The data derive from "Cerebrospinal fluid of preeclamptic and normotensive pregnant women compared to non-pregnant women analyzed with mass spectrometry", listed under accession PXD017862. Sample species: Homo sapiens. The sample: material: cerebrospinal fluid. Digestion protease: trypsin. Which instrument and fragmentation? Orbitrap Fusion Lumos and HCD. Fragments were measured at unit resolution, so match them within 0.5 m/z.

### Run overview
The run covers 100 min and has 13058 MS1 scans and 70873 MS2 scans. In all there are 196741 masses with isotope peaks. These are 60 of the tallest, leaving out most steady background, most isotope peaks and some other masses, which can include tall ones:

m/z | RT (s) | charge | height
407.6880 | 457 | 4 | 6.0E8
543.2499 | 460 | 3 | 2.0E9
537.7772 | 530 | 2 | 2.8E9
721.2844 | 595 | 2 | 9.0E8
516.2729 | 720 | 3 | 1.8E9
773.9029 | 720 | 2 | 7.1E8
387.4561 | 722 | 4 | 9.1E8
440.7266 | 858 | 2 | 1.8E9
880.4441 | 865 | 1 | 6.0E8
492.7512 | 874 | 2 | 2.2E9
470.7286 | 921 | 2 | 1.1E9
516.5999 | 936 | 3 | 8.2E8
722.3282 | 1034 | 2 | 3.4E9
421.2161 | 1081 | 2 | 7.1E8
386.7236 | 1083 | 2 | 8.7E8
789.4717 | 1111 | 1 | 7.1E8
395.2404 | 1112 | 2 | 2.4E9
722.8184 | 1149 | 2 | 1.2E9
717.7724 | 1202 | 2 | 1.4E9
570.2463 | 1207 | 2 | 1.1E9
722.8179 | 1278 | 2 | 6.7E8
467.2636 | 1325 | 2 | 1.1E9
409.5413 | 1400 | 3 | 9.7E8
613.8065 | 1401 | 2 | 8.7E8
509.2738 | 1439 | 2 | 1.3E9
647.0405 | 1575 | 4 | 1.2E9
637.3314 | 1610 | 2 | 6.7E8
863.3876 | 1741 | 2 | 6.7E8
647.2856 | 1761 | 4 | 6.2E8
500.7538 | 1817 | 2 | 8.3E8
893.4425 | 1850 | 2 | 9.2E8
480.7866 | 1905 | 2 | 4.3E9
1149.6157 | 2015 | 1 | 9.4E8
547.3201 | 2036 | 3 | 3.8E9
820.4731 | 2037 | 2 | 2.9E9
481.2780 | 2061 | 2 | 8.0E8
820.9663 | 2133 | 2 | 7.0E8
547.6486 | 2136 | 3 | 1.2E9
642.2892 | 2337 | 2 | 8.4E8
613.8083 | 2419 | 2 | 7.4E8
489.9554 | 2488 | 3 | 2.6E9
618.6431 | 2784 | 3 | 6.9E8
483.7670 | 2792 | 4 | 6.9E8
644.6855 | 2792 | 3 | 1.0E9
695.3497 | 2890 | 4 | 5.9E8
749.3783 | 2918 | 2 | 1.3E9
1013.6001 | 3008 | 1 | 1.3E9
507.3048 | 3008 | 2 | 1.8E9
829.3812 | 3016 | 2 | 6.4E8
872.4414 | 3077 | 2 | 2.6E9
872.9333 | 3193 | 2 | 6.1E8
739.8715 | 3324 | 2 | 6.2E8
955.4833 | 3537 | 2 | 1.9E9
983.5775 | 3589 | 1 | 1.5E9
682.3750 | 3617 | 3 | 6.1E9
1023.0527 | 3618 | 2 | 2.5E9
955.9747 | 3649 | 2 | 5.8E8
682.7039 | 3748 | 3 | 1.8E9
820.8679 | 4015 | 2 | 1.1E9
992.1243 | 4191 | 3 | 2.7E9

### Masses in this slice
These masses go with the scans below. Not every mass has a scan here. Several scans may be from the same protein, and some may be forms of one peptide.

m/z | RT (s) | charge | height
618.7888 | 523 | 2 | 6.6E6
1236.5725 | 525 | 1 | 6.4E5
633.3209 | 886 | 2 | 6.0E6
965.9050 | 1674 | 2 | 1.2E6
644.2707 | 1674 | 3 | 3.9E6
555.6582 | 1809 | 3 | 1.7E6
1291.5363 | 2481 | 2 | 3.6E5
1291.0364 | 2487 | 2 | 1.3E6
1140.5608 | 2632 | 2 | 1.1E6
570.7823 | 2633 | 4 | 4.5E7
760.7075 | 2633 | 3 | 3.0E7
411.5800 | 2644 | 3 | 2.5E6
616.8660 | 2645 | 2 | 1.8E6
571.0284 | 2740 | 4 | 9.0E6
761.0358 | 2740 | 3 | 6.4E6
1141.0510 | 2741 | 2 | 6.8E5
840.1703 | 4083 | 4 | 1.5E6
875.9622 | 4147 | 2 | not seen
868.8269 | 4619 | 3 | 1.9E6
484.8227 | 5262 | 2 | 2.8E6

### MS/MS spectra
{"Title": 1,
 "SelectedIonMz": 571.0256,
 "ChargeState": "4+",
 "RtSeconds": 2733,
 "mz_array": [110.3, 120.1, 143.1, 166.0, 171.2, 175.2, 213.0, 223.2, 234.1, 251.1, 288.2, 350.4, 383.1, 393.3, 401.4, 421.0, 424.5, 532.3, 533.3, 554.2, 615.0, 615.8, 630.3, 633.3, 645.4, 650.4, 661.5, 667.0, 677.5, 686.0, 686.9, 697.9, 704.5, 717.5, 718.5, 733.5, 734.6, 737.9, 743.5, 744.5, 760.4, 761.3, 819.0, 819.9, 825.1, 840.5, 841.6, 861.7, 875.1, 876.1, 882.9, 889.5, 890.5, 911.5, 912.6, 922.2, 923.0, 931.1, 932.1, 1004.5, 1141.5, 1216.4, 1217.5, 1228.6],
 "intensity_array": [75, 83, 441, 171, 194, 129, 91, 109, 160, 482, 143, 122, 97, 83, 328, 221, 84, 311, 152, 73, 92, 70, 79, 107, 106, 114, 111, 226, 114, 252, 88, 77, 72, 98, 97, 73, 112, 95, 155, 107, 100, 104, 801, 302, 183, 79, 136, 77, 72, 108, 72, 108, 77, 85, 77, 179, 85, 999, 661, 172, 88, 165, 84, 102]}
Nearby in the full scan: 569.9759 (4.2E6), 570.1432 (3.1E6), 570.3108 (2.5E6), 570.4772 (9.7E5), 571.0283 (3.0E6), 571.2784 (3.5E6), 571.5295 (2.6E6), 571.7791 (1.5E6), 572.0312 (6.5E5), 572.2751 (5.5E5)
Assigned peaks: immonium H 110.3, a2+ 143.1, b2+ 171.2, y1+ 175.2, y2+ 288.2, a4+ 393.3, y3+ 401.4, y4+ 532.3, y10++ 615.0, b12-H2O++ 630.3, b6+ 633.3, y5+ 645.4, y11++ 650.4, y17+++ 667.0, y12++ 686.0, y18+++ 704.5, y13++ or y6-NH3+ 743.5, y6+ 760.4, b14++ 761.3, b15++ 819.0, y14++ 825.1, y7+ 889.5, y7+ isotope 890.5, b8+ 911.5, y16++ 931.1, y8+ 1004.5, y9+ 1141.5, y10+ 1228.6
ID: AVIHPDYDAASHDQ[Deamidated]DIMLLR
Reliability: fairly high
Other contenders: none close
Source protein: Kallikrein-6 (KLK6, Q92876)

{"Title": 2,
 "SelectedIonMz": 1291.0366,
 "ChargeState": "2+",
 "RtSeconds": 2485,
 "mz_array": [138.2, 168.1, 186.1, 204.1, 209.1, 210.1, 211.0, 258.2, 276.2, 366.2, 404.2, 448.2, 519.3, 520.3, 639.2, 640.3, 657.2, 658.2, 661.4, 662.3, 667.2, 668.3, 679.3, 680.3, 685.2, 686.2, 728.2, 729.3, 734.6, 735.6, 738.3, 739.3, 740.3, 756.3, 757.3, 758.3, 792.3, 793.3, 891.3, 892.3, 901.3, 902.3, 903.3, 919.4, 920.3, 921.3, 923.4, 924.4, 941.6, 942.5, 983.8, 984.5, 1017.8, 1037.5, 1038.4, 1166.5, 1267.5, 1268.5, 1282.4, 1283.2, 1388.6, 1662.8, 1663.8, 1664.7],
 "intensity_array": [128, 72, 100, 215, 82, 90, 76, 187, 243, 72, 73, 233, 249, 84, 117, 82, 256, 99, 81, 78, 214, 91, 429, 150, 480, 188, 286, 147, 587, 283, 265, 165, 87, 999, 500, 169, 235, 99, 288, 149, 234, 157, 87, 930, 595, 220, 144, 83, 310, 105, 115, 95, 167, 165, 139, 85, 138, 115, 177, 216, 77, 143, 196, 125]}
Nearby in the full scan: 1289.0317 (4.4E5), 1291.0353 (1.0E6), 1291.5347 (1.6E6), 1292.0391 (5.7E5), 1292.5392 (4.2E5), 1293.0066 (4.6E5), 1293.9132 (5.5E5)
Assigned peaks: y2-H2O+ 258.2, y2+ 276.2, y4+ 448.2, y5+ 519.3, y5+ isotope 520.3, a5+ 657.2, y6-H2O+ 661.4, b5-H2O+ 667.2, b5-H2O+ isotope 668.3, y6+ 679.3, y6+ isotope 680.3, b5+ 685.2, b5+ isotope 686.2, a6+ 728.2, b6-H2O+ 738.3, b6-H2O+ isotope 739.3, b6+ 756.3, b6+ isotope 757.3, y7+ 792.3, y7+ isotope 793.3, a7+ 891.3, b7-H2O+ 901.3, b7-H2O+ isotope 902.3, b7+ 919.4, b7+ isotope 920.3, y8+ 923.4, y8+ isotope 924.4, y18++ 1017.8, y9+ 1037.5, y10+ 1166.5, y11+ 1267.5, y11+ isotope 1268.5, prec-H2O++ 1282.4, y15+ 1662.8
ID: EEC[Carbamidomethyl]EHAYPGQITQ[Deamidated]NMLC[Carbamidomethyl]AGDEK
Reliability: low
Other contenders: EEC[Carbamidomethyl]EHAYPGQITQN[Deamidated]MLC[Carbamidomethyl]AGDEK, very low
Too few site-determining ions to place the modification firmly.
Source protein: Kallikrein-6 (KLK6, Q92876)

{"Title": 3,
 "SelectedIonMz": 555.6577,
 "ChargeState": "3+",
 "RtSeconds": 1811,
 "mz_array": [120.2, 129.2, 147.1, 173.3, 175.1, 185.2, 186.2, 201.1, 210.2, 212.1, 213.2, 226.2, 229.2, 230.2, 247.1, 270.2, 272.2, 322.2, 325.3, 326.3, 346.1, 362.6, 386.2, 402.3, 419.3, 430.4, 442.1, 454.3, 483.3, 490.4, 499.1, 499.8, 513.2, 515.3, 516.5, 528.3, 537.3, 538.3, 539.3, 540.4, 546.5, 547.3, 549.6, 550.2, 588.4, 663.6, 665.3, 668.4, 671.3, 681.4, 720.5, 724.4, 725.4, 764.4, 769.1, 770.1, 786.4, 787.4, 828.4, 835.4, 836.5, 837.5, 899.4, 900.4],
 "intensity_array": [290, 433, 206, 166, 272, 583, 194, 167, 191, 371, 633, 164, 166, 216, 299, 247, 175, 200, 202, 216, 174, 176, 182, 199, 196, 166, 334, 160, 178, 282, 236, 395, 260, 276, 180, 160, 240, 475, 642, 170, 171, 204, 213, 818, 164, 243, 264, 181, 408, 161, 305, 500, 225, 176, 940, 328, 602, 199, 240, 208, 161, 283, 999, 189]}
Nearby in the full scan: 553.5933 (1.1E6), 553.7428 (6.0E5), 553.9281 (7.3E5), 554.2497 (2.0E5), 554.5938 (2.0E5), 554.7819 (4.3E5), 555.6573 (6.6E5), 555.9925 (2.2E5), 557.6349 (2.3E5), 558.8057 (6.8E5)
Assigned peaks: immonium F 120.2, y1+ 175.1, b2+ 226.2, y2-H2O+ or y4++ 270.2, b3-H2O+ 322.2, y3+ 402.3, y7++ 419.3, b9++ 499.8, y13+++ 513.2, y4+ 539.3, y4+ isotope 540.4, y11++ 663.6, b6+ 681.4, y12++ 720.5, y6+ 724.4, y6+ isotope 725.4, y13++ 769.1, b7+ 828.4, y7+ 837.5
ID: KPNLQ[Deamidated]VFLGKHNLR
Reliability: low
Other contenders: KPN[Deamidated]LQVFLGKHNLR, low
Too few site-determining ions to place the modification firmly.
Source protein: Kallikrein-6 (KLK6, Q92876)

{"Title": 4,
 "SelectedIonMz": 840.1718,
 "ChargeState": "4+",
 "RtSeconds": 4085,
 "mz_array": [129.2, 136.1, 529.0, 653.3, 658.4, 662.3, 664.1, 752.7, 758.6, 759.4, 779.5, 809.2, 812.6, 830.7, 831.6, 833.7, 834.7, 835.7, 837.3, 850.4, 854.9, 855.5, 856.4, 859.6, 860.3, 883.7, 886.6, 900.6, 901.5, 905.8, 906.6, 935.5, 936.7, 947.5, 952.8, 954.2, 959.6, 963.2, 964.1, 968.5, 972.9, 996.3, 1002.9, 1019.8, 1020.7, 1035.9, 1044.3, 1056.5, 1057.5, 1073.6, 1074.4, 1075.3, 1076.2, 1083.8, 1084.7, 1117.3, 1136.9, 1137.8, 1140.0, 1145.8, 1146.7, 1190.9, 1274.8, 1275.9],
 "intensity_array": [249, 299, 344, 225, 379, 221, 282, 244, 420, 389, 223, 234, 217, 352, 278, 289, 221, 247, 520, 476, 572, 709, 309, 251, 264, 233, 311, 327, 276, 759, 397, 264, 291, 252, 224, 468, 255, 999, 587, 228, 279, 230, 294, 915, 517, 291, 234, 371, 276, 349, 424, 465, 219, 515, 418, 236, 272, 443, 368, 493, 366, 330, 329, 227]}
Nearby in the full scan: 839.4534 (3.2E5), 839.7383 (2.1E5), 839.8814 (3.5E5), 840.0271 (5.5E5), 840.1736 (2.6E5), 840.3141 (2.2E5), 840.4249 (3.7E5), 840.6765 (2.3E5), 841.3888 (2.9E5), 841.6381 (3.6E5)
Assigned peaks: b6-H2O+ 662.3, y10++ 664.1, b7+ 809.2, prec-H2O++++ 835.7, y14++ 854.9, y15++ 905.8, b25+++ 952.8, y16++ 963.2, y17++ 1019.8, b20++ 1074.4, y18++ 1083.8, y20++ 1190.9
ID: FTLSC[Carbamidomethyl]AEPATLQ[Deamidated]LDTPVADDRWHMVLLTR
Reliability: very low
Other contenders: none close
Source protein: Neurexin-2 (NRXN2, Q9P2S2), if the peptide is right

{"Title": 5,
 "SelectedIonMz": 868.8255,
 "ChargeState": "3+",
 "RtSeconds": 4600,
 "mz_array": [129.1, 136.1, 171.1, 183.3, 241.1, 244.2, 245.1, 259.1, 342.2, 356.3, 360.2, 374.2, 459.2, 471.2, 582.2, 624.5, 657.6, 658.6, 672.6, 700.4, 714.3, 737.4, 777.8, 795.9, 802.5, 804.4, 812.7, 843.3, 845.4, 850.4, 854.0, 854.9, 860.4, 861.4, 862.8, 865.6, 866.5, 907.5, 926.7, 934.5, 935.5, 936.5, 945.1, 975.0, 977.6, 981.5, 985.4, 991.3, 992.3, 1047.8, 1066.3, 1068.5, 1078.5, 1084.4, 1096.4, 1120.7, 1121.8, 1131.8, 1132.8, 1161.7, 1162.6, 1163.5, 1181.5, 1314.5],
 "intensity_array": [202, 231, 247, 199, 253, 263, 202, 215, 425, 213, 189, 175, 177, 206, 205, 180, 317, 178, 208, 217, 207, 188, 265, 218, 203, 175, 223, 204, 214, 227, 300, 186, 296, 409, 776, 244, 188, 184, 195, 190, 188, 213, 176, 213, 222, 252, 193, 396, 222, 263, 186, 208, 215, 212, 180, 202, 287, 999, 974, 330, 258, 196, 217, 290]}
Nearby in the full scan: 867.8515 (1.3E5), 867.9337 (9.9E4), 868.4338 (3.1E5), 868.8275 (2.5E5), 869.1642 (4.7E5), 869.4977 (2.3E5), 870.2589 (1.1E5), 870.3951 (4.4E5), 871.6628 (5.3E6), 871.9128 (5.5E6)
Assigned peaks: none made
ID: unidentified

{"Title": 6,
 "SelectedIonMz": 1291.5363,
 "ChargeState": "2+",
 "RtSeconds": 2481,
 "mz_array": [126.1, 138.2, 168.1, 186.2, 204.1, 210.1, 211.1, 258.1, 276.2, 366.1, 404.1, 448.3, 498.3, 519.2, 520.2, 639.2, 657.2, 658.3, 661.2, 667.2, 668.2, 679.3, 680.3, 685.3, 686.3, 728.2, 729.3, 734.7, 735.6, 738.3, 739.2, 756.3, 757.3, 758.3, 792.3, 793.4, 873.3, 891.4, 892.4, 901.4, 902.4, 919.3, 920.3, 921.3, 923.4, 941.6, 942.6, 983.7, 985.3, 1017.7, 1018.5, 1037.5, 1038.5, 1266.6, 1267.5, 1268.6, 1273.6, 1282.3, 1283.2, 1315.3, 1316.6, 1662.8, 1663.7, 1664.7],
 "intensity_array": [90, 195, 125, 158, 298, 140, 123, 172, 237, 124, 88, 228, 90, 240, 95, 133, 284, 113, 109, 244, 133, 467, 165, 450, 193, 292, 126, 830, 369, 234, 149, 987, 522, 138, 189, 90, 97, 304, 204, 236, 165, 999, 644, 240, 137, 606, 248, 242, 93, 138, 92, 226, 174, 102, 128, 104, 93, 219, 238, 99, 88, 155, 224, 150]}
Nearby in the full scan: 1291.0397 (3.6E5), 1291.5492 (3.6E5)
Assigned peaks: y2-H2O+ 258.1, y2+ 276.2, y4+ 448.3, y5+ 519.2, a5+ 657.2, y6-H2O+ 661.2, b5-H2O+ 667.2, b5-H2O+ isotope 668.2, y6+ 679.3, y6+ isotope 680.3, b5+ 685.3, b5+ isotope 686.3, a6+ 728.2, b6-H2O+ 738.3, b6+ 756.3, b6+ isotope 757.3, y7+ 792.3, y7+ isotope 793.4, a7+ 891.4, b7-H2O+ 901.4, b7-H2O+ isotope 902.4, b7+ 919.3, b7+ isotope 920.3, y8+ 923.4, y18++ 1017.7, y9+ 1037.5, y9+ isotope 1038.5, y11+ 1266.6, prec-H2O++ 1282.3, y15+ 1662.8
ID: EEC[Carbamidomethyl]EHAYPGQ[Deamidated]ITQNMLC[Carbamidomethyl]AGDEK as its M+1 isotope
Reliability: medium
Other contenders: EEC[Carbamidomethyl]EHAYPGQITQ[Deamidated]NMLC[Carbamidomethyl]AGDEK as its M+1 isotope, very low
Source protein: Kallikrein-6 (KLK6, Q92876)

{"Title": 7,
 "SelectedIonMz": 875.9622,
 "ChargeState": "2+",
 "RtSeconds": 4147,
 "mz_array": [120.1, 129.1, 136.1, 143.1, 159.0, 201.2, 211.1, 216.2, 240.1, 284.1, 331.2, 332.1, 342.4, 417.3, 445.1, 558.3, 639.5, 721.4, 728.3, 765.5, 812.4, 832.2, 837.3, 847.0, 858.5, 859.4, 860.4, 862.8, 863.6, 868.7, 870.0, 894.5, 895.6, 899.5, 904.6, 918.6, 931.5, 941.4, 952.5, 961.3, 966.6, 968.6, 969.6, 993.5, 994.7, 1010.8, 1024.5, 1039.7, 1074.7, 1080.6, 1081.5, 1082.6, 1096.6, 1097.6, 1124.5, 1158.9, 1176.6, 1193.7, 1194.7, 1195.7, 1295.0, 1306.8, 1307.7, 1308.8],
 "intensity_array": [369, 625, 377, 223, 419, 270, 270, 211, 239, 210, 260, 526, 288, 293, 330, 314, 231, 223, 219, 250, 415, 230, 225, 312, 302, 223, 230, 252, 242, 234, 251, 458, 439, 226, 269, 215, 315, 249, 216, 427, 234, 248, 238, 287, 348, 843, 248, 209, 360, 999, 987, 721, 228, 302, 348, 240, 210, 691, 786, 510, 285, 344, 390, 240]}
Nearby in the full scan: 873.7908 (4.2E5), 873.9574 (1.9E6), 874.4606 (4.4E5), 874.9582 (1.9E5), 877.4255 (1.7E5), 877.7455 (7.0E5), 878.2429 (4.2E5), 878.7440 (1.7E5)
Assigned peaks: immonium Y 136.1, b3+ 332.1, a4+ 417.3, b4+ 445.1, b5+ 558.3, y6+ 765.5, y7+ 894.5, b9-H2O+ 968.6, y8+ 993.5, y9+ 1080.6, y10-NH3+ 1176.6, y10+ 1193.7, y11+ 1306.8
ID: SQ[Deamidated]DILLSVENTVIYR
Reliability: fairly high
Other contenders: none close
Source protein: Vitamin K-dependent protein S (PROS1, P07225)

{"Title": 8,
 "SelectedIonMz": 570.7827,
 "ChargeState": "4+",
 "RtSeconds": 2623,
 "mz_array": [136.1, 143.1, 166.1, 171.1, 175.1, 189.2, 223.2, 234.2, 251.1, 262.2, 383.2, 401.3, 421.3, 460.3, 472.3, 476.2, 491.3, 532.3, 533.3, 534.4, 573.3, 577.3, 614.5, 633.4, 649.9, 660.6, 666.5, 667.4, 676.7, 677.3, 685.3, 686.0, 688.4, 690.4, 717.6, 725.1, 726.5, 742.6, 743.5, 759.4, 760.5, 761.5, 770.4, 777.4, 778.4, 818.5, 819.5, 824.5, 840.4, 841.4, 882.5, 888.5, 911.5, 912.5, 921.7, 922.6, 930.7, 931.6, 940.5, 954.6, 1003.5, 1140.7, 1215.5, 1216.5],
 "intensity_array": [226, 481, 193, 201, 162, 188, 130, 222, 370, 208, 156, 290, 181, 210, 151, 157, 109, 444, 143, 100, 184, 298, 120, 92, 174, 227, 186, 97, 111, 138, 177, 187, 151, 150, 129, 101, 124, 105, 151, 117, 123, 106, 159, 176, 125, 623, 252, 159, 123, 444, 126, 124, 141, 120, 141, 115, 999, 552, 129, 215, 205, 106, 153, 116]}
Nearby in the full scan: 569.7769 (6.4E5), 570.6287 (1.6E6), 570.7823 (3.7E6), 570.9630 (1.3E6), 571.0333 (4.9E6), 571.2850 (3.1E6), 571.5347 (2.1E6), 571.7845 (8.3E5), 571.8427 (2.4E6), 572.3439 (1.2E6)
Against scan 1, the neutral mass is about 0.97 Da lighter. Shared peaks include scan 1's b6+, b8+, y1+, y3+, y4+, y6+, y11++ and y16++.
Assigned peaks: immonium Y 136.1, a2+ 143.1, b2+ 171.1, y1+ 175.1, y3+ 401.3, b4+ 421.3, y4+ 532.3, y4+ isotope 533.3, y10++ 614.5, b6+ 633.4, y11++ 649.9, y12++ 685.3, y6+ 760.5, b15++ 818.5, y14++ 824.5, y7+ 888.5, b8+ 911.5, y16++ 930.7, b17++ 940.5, y8+ 1003.5, y9+ 1140.7
ID: AVIHPDYDAASHDQDIMLLR
Reliability: high
Other contenders: none close
Source protein: Kallikrein-6 (KLK6, Q92876)

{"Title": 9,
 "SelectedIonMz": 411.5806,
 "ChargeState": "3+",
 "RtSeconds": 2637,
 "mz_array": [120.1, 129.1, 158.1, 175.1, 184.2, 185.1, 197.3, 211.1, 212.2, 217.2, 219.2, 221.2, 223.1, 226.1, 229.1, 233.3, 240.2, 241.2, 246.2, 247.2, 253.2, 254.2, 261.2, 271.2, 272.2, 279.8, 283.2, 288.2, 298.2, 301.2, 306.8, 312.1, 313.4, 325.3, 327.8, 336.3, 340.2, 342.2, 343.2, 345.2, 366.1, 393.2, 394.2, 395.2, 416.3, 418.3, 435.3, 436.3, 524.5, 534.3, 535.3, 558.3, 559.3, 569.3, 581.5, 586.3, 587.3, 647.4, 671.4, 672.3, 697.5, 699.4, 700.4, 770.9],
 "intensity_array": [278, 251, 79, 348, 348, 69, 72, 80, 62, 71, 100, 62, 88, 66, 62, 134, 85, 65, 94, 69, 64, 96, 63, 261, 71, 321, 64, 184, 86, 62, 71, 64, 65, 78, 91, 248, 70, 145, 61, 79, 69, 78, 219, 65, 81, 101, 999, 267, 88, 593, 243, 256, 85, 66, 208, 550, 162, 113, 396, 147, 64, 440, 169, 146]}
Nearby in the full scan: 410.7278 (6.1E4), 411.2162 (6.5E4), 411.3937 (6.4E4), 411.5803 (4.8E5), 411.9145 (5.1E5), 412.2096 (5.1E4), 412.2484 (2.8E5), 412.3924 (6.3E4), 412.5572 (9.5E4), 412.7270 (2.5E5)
Assigned peaks: immonium F 120.1, y1+ 175.1, y2-NH3+ 271.2, y2+ 288.2, b3+ 342.2, y3-NH3+ 418.3, y3+ 435.3, y3+ isotope 436.3, y8++ 524.5, y4+ 534.3, y4+ isotope 535.3, b5-NH3+ 569.3, y9++ 581.5, b5+ 586.3, b5+ isotope 587.3, y5+ 647.4, b6+ 699.4, b6+ isotope 700.4
ID: ANRPFLVFIR
Reliability: high
Other contenders: none close
Source protein: Antithrombin-III (SERPINC1, P01008)

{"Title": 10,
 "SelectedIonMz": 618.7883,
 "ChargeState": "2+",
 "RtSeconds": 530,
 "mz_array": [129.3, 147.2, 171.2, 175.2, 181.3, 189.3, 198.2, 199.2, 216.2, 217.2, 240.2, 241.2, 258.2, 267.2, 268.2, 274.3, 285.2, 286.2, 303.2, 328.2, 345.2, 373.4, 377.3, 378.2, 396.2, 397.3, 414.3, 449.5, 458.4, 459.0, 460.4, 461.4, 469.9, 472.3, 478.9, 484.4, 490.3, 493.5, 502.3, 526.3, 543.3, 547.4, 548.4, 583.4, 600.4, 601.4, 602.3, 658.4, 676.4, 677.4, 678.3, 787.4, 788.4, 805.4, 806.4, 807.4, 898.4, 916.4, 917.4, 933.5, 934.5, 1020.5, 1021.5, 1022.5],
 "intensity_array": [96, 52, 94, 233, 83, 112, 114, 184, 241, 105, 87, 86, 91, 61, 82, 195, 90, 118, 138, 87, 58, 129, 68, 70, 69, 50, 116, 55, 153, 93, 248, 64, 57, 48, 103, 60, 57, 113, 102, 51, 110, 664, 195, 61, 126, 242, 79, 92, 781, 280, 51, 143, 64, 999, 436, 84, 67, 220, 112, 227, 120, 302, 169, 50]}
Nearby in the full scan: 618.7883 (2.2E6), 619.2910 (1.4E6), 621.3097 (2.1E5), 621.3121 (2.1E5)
Assigned peaks: y1+ 175.2, a2+ 189.3, b2+ 217.2, y2+ 274.3, b3-H2O+ 286.2, y3+ 373.4, b4-H2O+ 414.3, y4+ 460.4, y4+ isotope 461.4, b5-H2O+ 543.3, y5+ 547.4, y5+ isotope 548.4, y6-H2O+ 658.4, y6+ 676.4, y6+ isotope 677.4, y7-H2O+ 787.4, y7+ 805.4, y7+ isotope 806.4, y8+ 933.5, y8+ isotope 934.5, y9+ 1020.5, y9+ isotope 1021.5
ID: ESSQEQ[Deamidated]SSVVR
Reliability: high
Other contenders: none close
Source protein: Kallikrein-6 (KLK6, Q92876)

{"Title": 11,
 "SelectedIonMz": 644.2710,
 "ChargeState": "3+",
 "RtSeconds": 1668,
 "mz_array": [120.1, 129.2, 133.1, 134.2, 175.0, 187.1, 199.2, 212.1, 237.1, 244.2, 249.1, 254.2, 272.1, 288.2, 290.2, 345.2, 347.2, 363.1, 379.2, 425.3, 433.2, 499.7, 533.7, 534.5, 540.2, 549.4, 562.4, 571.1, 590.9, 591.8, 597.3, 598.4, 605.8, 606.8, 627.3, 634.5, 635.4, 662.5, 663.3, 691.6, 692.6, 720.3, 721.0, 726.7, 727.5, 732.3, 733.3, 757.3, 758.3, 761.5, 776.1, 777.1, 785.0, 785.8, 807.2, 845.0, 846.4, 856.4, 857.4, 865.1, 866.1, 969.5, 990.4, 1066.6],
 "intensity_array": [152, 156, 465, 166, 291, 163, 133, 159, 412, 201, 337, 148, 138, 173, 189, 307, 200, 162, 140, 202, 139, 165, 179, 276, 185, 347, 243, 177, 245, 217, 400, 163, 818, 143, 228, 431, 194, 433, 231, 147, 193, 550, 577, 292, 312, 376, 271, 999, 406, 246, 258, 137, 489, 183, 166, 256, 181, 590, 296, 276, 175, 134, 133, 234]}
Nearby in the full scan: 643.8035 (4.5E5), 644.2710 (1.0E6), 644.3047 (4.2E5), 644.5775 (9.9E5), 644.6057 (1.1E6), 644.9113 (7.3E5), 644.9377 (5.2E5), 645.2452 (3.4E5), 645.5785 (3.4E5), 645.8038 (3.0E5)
Assigned peaks: y1+ 175.0, y2+ 288.2, b3+ 363.1, y6++ 379.2, y3+ 425.3, b9++ 433.2, y9++ 533.7, y4+ 540.2, y10++ 562.4, y11++ 590.9, y5+ 597.3, y5+ isotope 598.4, y12++ 634.5, y14++ 720.3, y6+ 757.3, y6+ isotope 758.3, y15++ 785.0, y7+ 856.4, y7+ isotope 857.4, y16++ 865.1, y8+ 969.5, y9+ 1066.6
ID: DSC[Carbamidomethyl]Q[Deamidated]GDSGGPLVC[Carbamidomethyl]GDHLR
Reliability: fairly high
Other contenders: none close
Source protein: Kallikrein-6 (KLK6, Q92876)

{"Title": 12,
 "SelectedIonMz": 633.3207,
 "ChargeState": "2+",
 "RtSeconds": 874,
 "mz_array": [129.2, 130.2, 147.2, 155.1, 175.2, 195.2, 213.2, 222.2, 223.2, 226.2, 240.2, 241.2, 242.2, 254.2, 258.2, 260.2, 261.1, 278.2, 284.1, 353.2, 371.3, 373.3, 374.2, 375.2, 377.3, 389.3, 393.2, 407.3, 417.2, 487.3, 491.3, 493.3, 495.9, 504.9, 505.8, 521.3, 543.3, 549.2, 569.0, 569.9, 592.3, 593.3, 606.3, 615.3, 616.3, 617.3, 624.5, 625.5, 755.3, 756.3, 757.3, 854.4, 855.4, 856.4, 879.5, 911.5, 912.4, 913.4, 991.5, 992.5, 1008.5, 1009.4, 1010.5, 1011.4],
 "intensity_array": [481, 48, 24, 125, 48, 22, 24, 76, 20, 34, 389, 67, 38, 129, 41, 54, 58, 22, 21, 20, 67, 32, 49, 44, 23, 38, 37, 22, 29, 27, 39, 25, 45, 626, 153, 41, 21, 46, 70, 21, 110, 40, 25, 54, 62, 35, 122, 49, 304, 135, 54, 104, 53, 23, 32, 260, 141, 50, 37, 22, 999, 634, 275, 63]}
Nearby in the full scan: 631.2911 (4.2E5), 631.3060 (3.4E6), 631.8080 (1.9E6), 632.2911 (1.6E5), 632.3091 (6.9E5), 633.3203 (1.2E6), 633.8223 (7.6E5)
Assigned peaks: y1+ 175.2, b2-H2O+ 240.2, b2+ 258.2, y2-H2O+ 260.2, y2-NH3+ 261.1, y2+ 278.2, y3+ 377.3, y4+ 491.3, b5-H2O+ 493.3, y9++ 504.9, y5+ 592.3, y5+ isotope 593.3, prec-H2O++ 624.5, y6+ 755.3, y6+ isotope 756.3, y7+ 854.4, y7+ isotope 855.4, y8+ 911.5, y8+ isotope 912.4, y9-NH3+ 991.5, y9-NH3+ isotope 992.5, y9+ 1008.5, y9+ isotope 1009.4
ID: EKPGVYTNVCR
Reliability: high
Other contenders: none close
Source protein: Kallikrein-6 (KLK6, Q92876)

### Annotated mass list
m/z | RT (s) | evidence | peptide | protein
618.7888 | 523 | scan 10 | ESSQEQ[Deamidated]SSVVR | KLK6
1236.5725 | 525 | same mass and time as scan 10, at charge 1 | ESSQEQ[Deamidated]SSVVR | KLK6
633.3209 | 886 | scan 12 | EKPGVYTNVCR | KLK6
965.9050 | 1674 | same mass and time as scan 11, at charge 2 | DSC[Carbamidomethyl]Q[Deamidated]GDSGGPLVC[Carbamidomethyl]GDHLR | KLK6
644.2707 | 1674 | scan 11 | DSC[Carbamidomethyl]Q[Deamidated]GDSGGPLVC[Carbamidomethyl]GDHLR | KLK6
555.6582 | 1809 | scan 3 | KPNLQ[Deamidated]VFLGKHNLR (site uncertain) | KLK6
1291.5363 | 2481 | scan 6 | EEC[Carbamidomethyl]EHAYPGQ[Deamidated]ITQNMLC[Carbamidomethyl]AGDEK as its M+1 isotope (uncertain) | KLK6
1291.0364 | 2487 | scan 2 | EEC[Carbamidomethyl]EHAYPGQITQ[Deamidated]NMLC[Carbamidomethyl]AGDEK (site uncertain) | KLK6
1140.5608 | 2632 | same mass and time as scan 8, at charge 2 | AVIHPDYDAASHDQDIMLLR | KLK6
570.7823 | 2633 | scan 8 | AVIHPDYDAASHDQDIMLLR | KLK6
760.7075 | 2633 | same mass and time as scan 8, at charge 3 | AVIHPDYDAASHDQDIMLLR | KLK6
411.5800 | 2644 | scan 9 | ANRPFLVFIR | SERPINC1
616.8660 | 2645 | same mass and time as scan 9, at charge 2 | ANRPFLVFIR | SERPINC1
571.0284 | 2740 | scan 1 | AVIHPDYDAASHDQ[Deamidated]DIMLLR | KLK6
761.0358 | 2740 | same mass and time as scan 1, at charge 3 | AVIHPDYDAASHDQ[Deamidated]DIMLLR | KLK6
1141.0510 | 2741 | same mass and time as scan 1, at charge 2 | AVIHPDYDAASHDQ[Deamidated]DIMLLR | KLK6
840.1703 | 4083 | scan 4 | FTLSC[Carbamidomethyl]AEPATLQ[Deamidated]LDTPVADDRWHMVLLTR (only a guess) | NRXN2, if the peptide is right
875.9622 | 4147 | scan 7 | SQ[Deamidated]DILLSVENTVIYR | PROS1
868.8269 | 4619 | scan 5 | unknown | -
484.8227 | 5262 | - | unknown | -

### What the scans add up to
- Scans 1, 2, 3, 6, 8, 10, 11 and 12: 6 peptides of Kallikrein-6 (KLK6, Q92876). These scans cover residues 65-78, 81-111, 166-187, 191-208 and 222-232 of its 244 residues.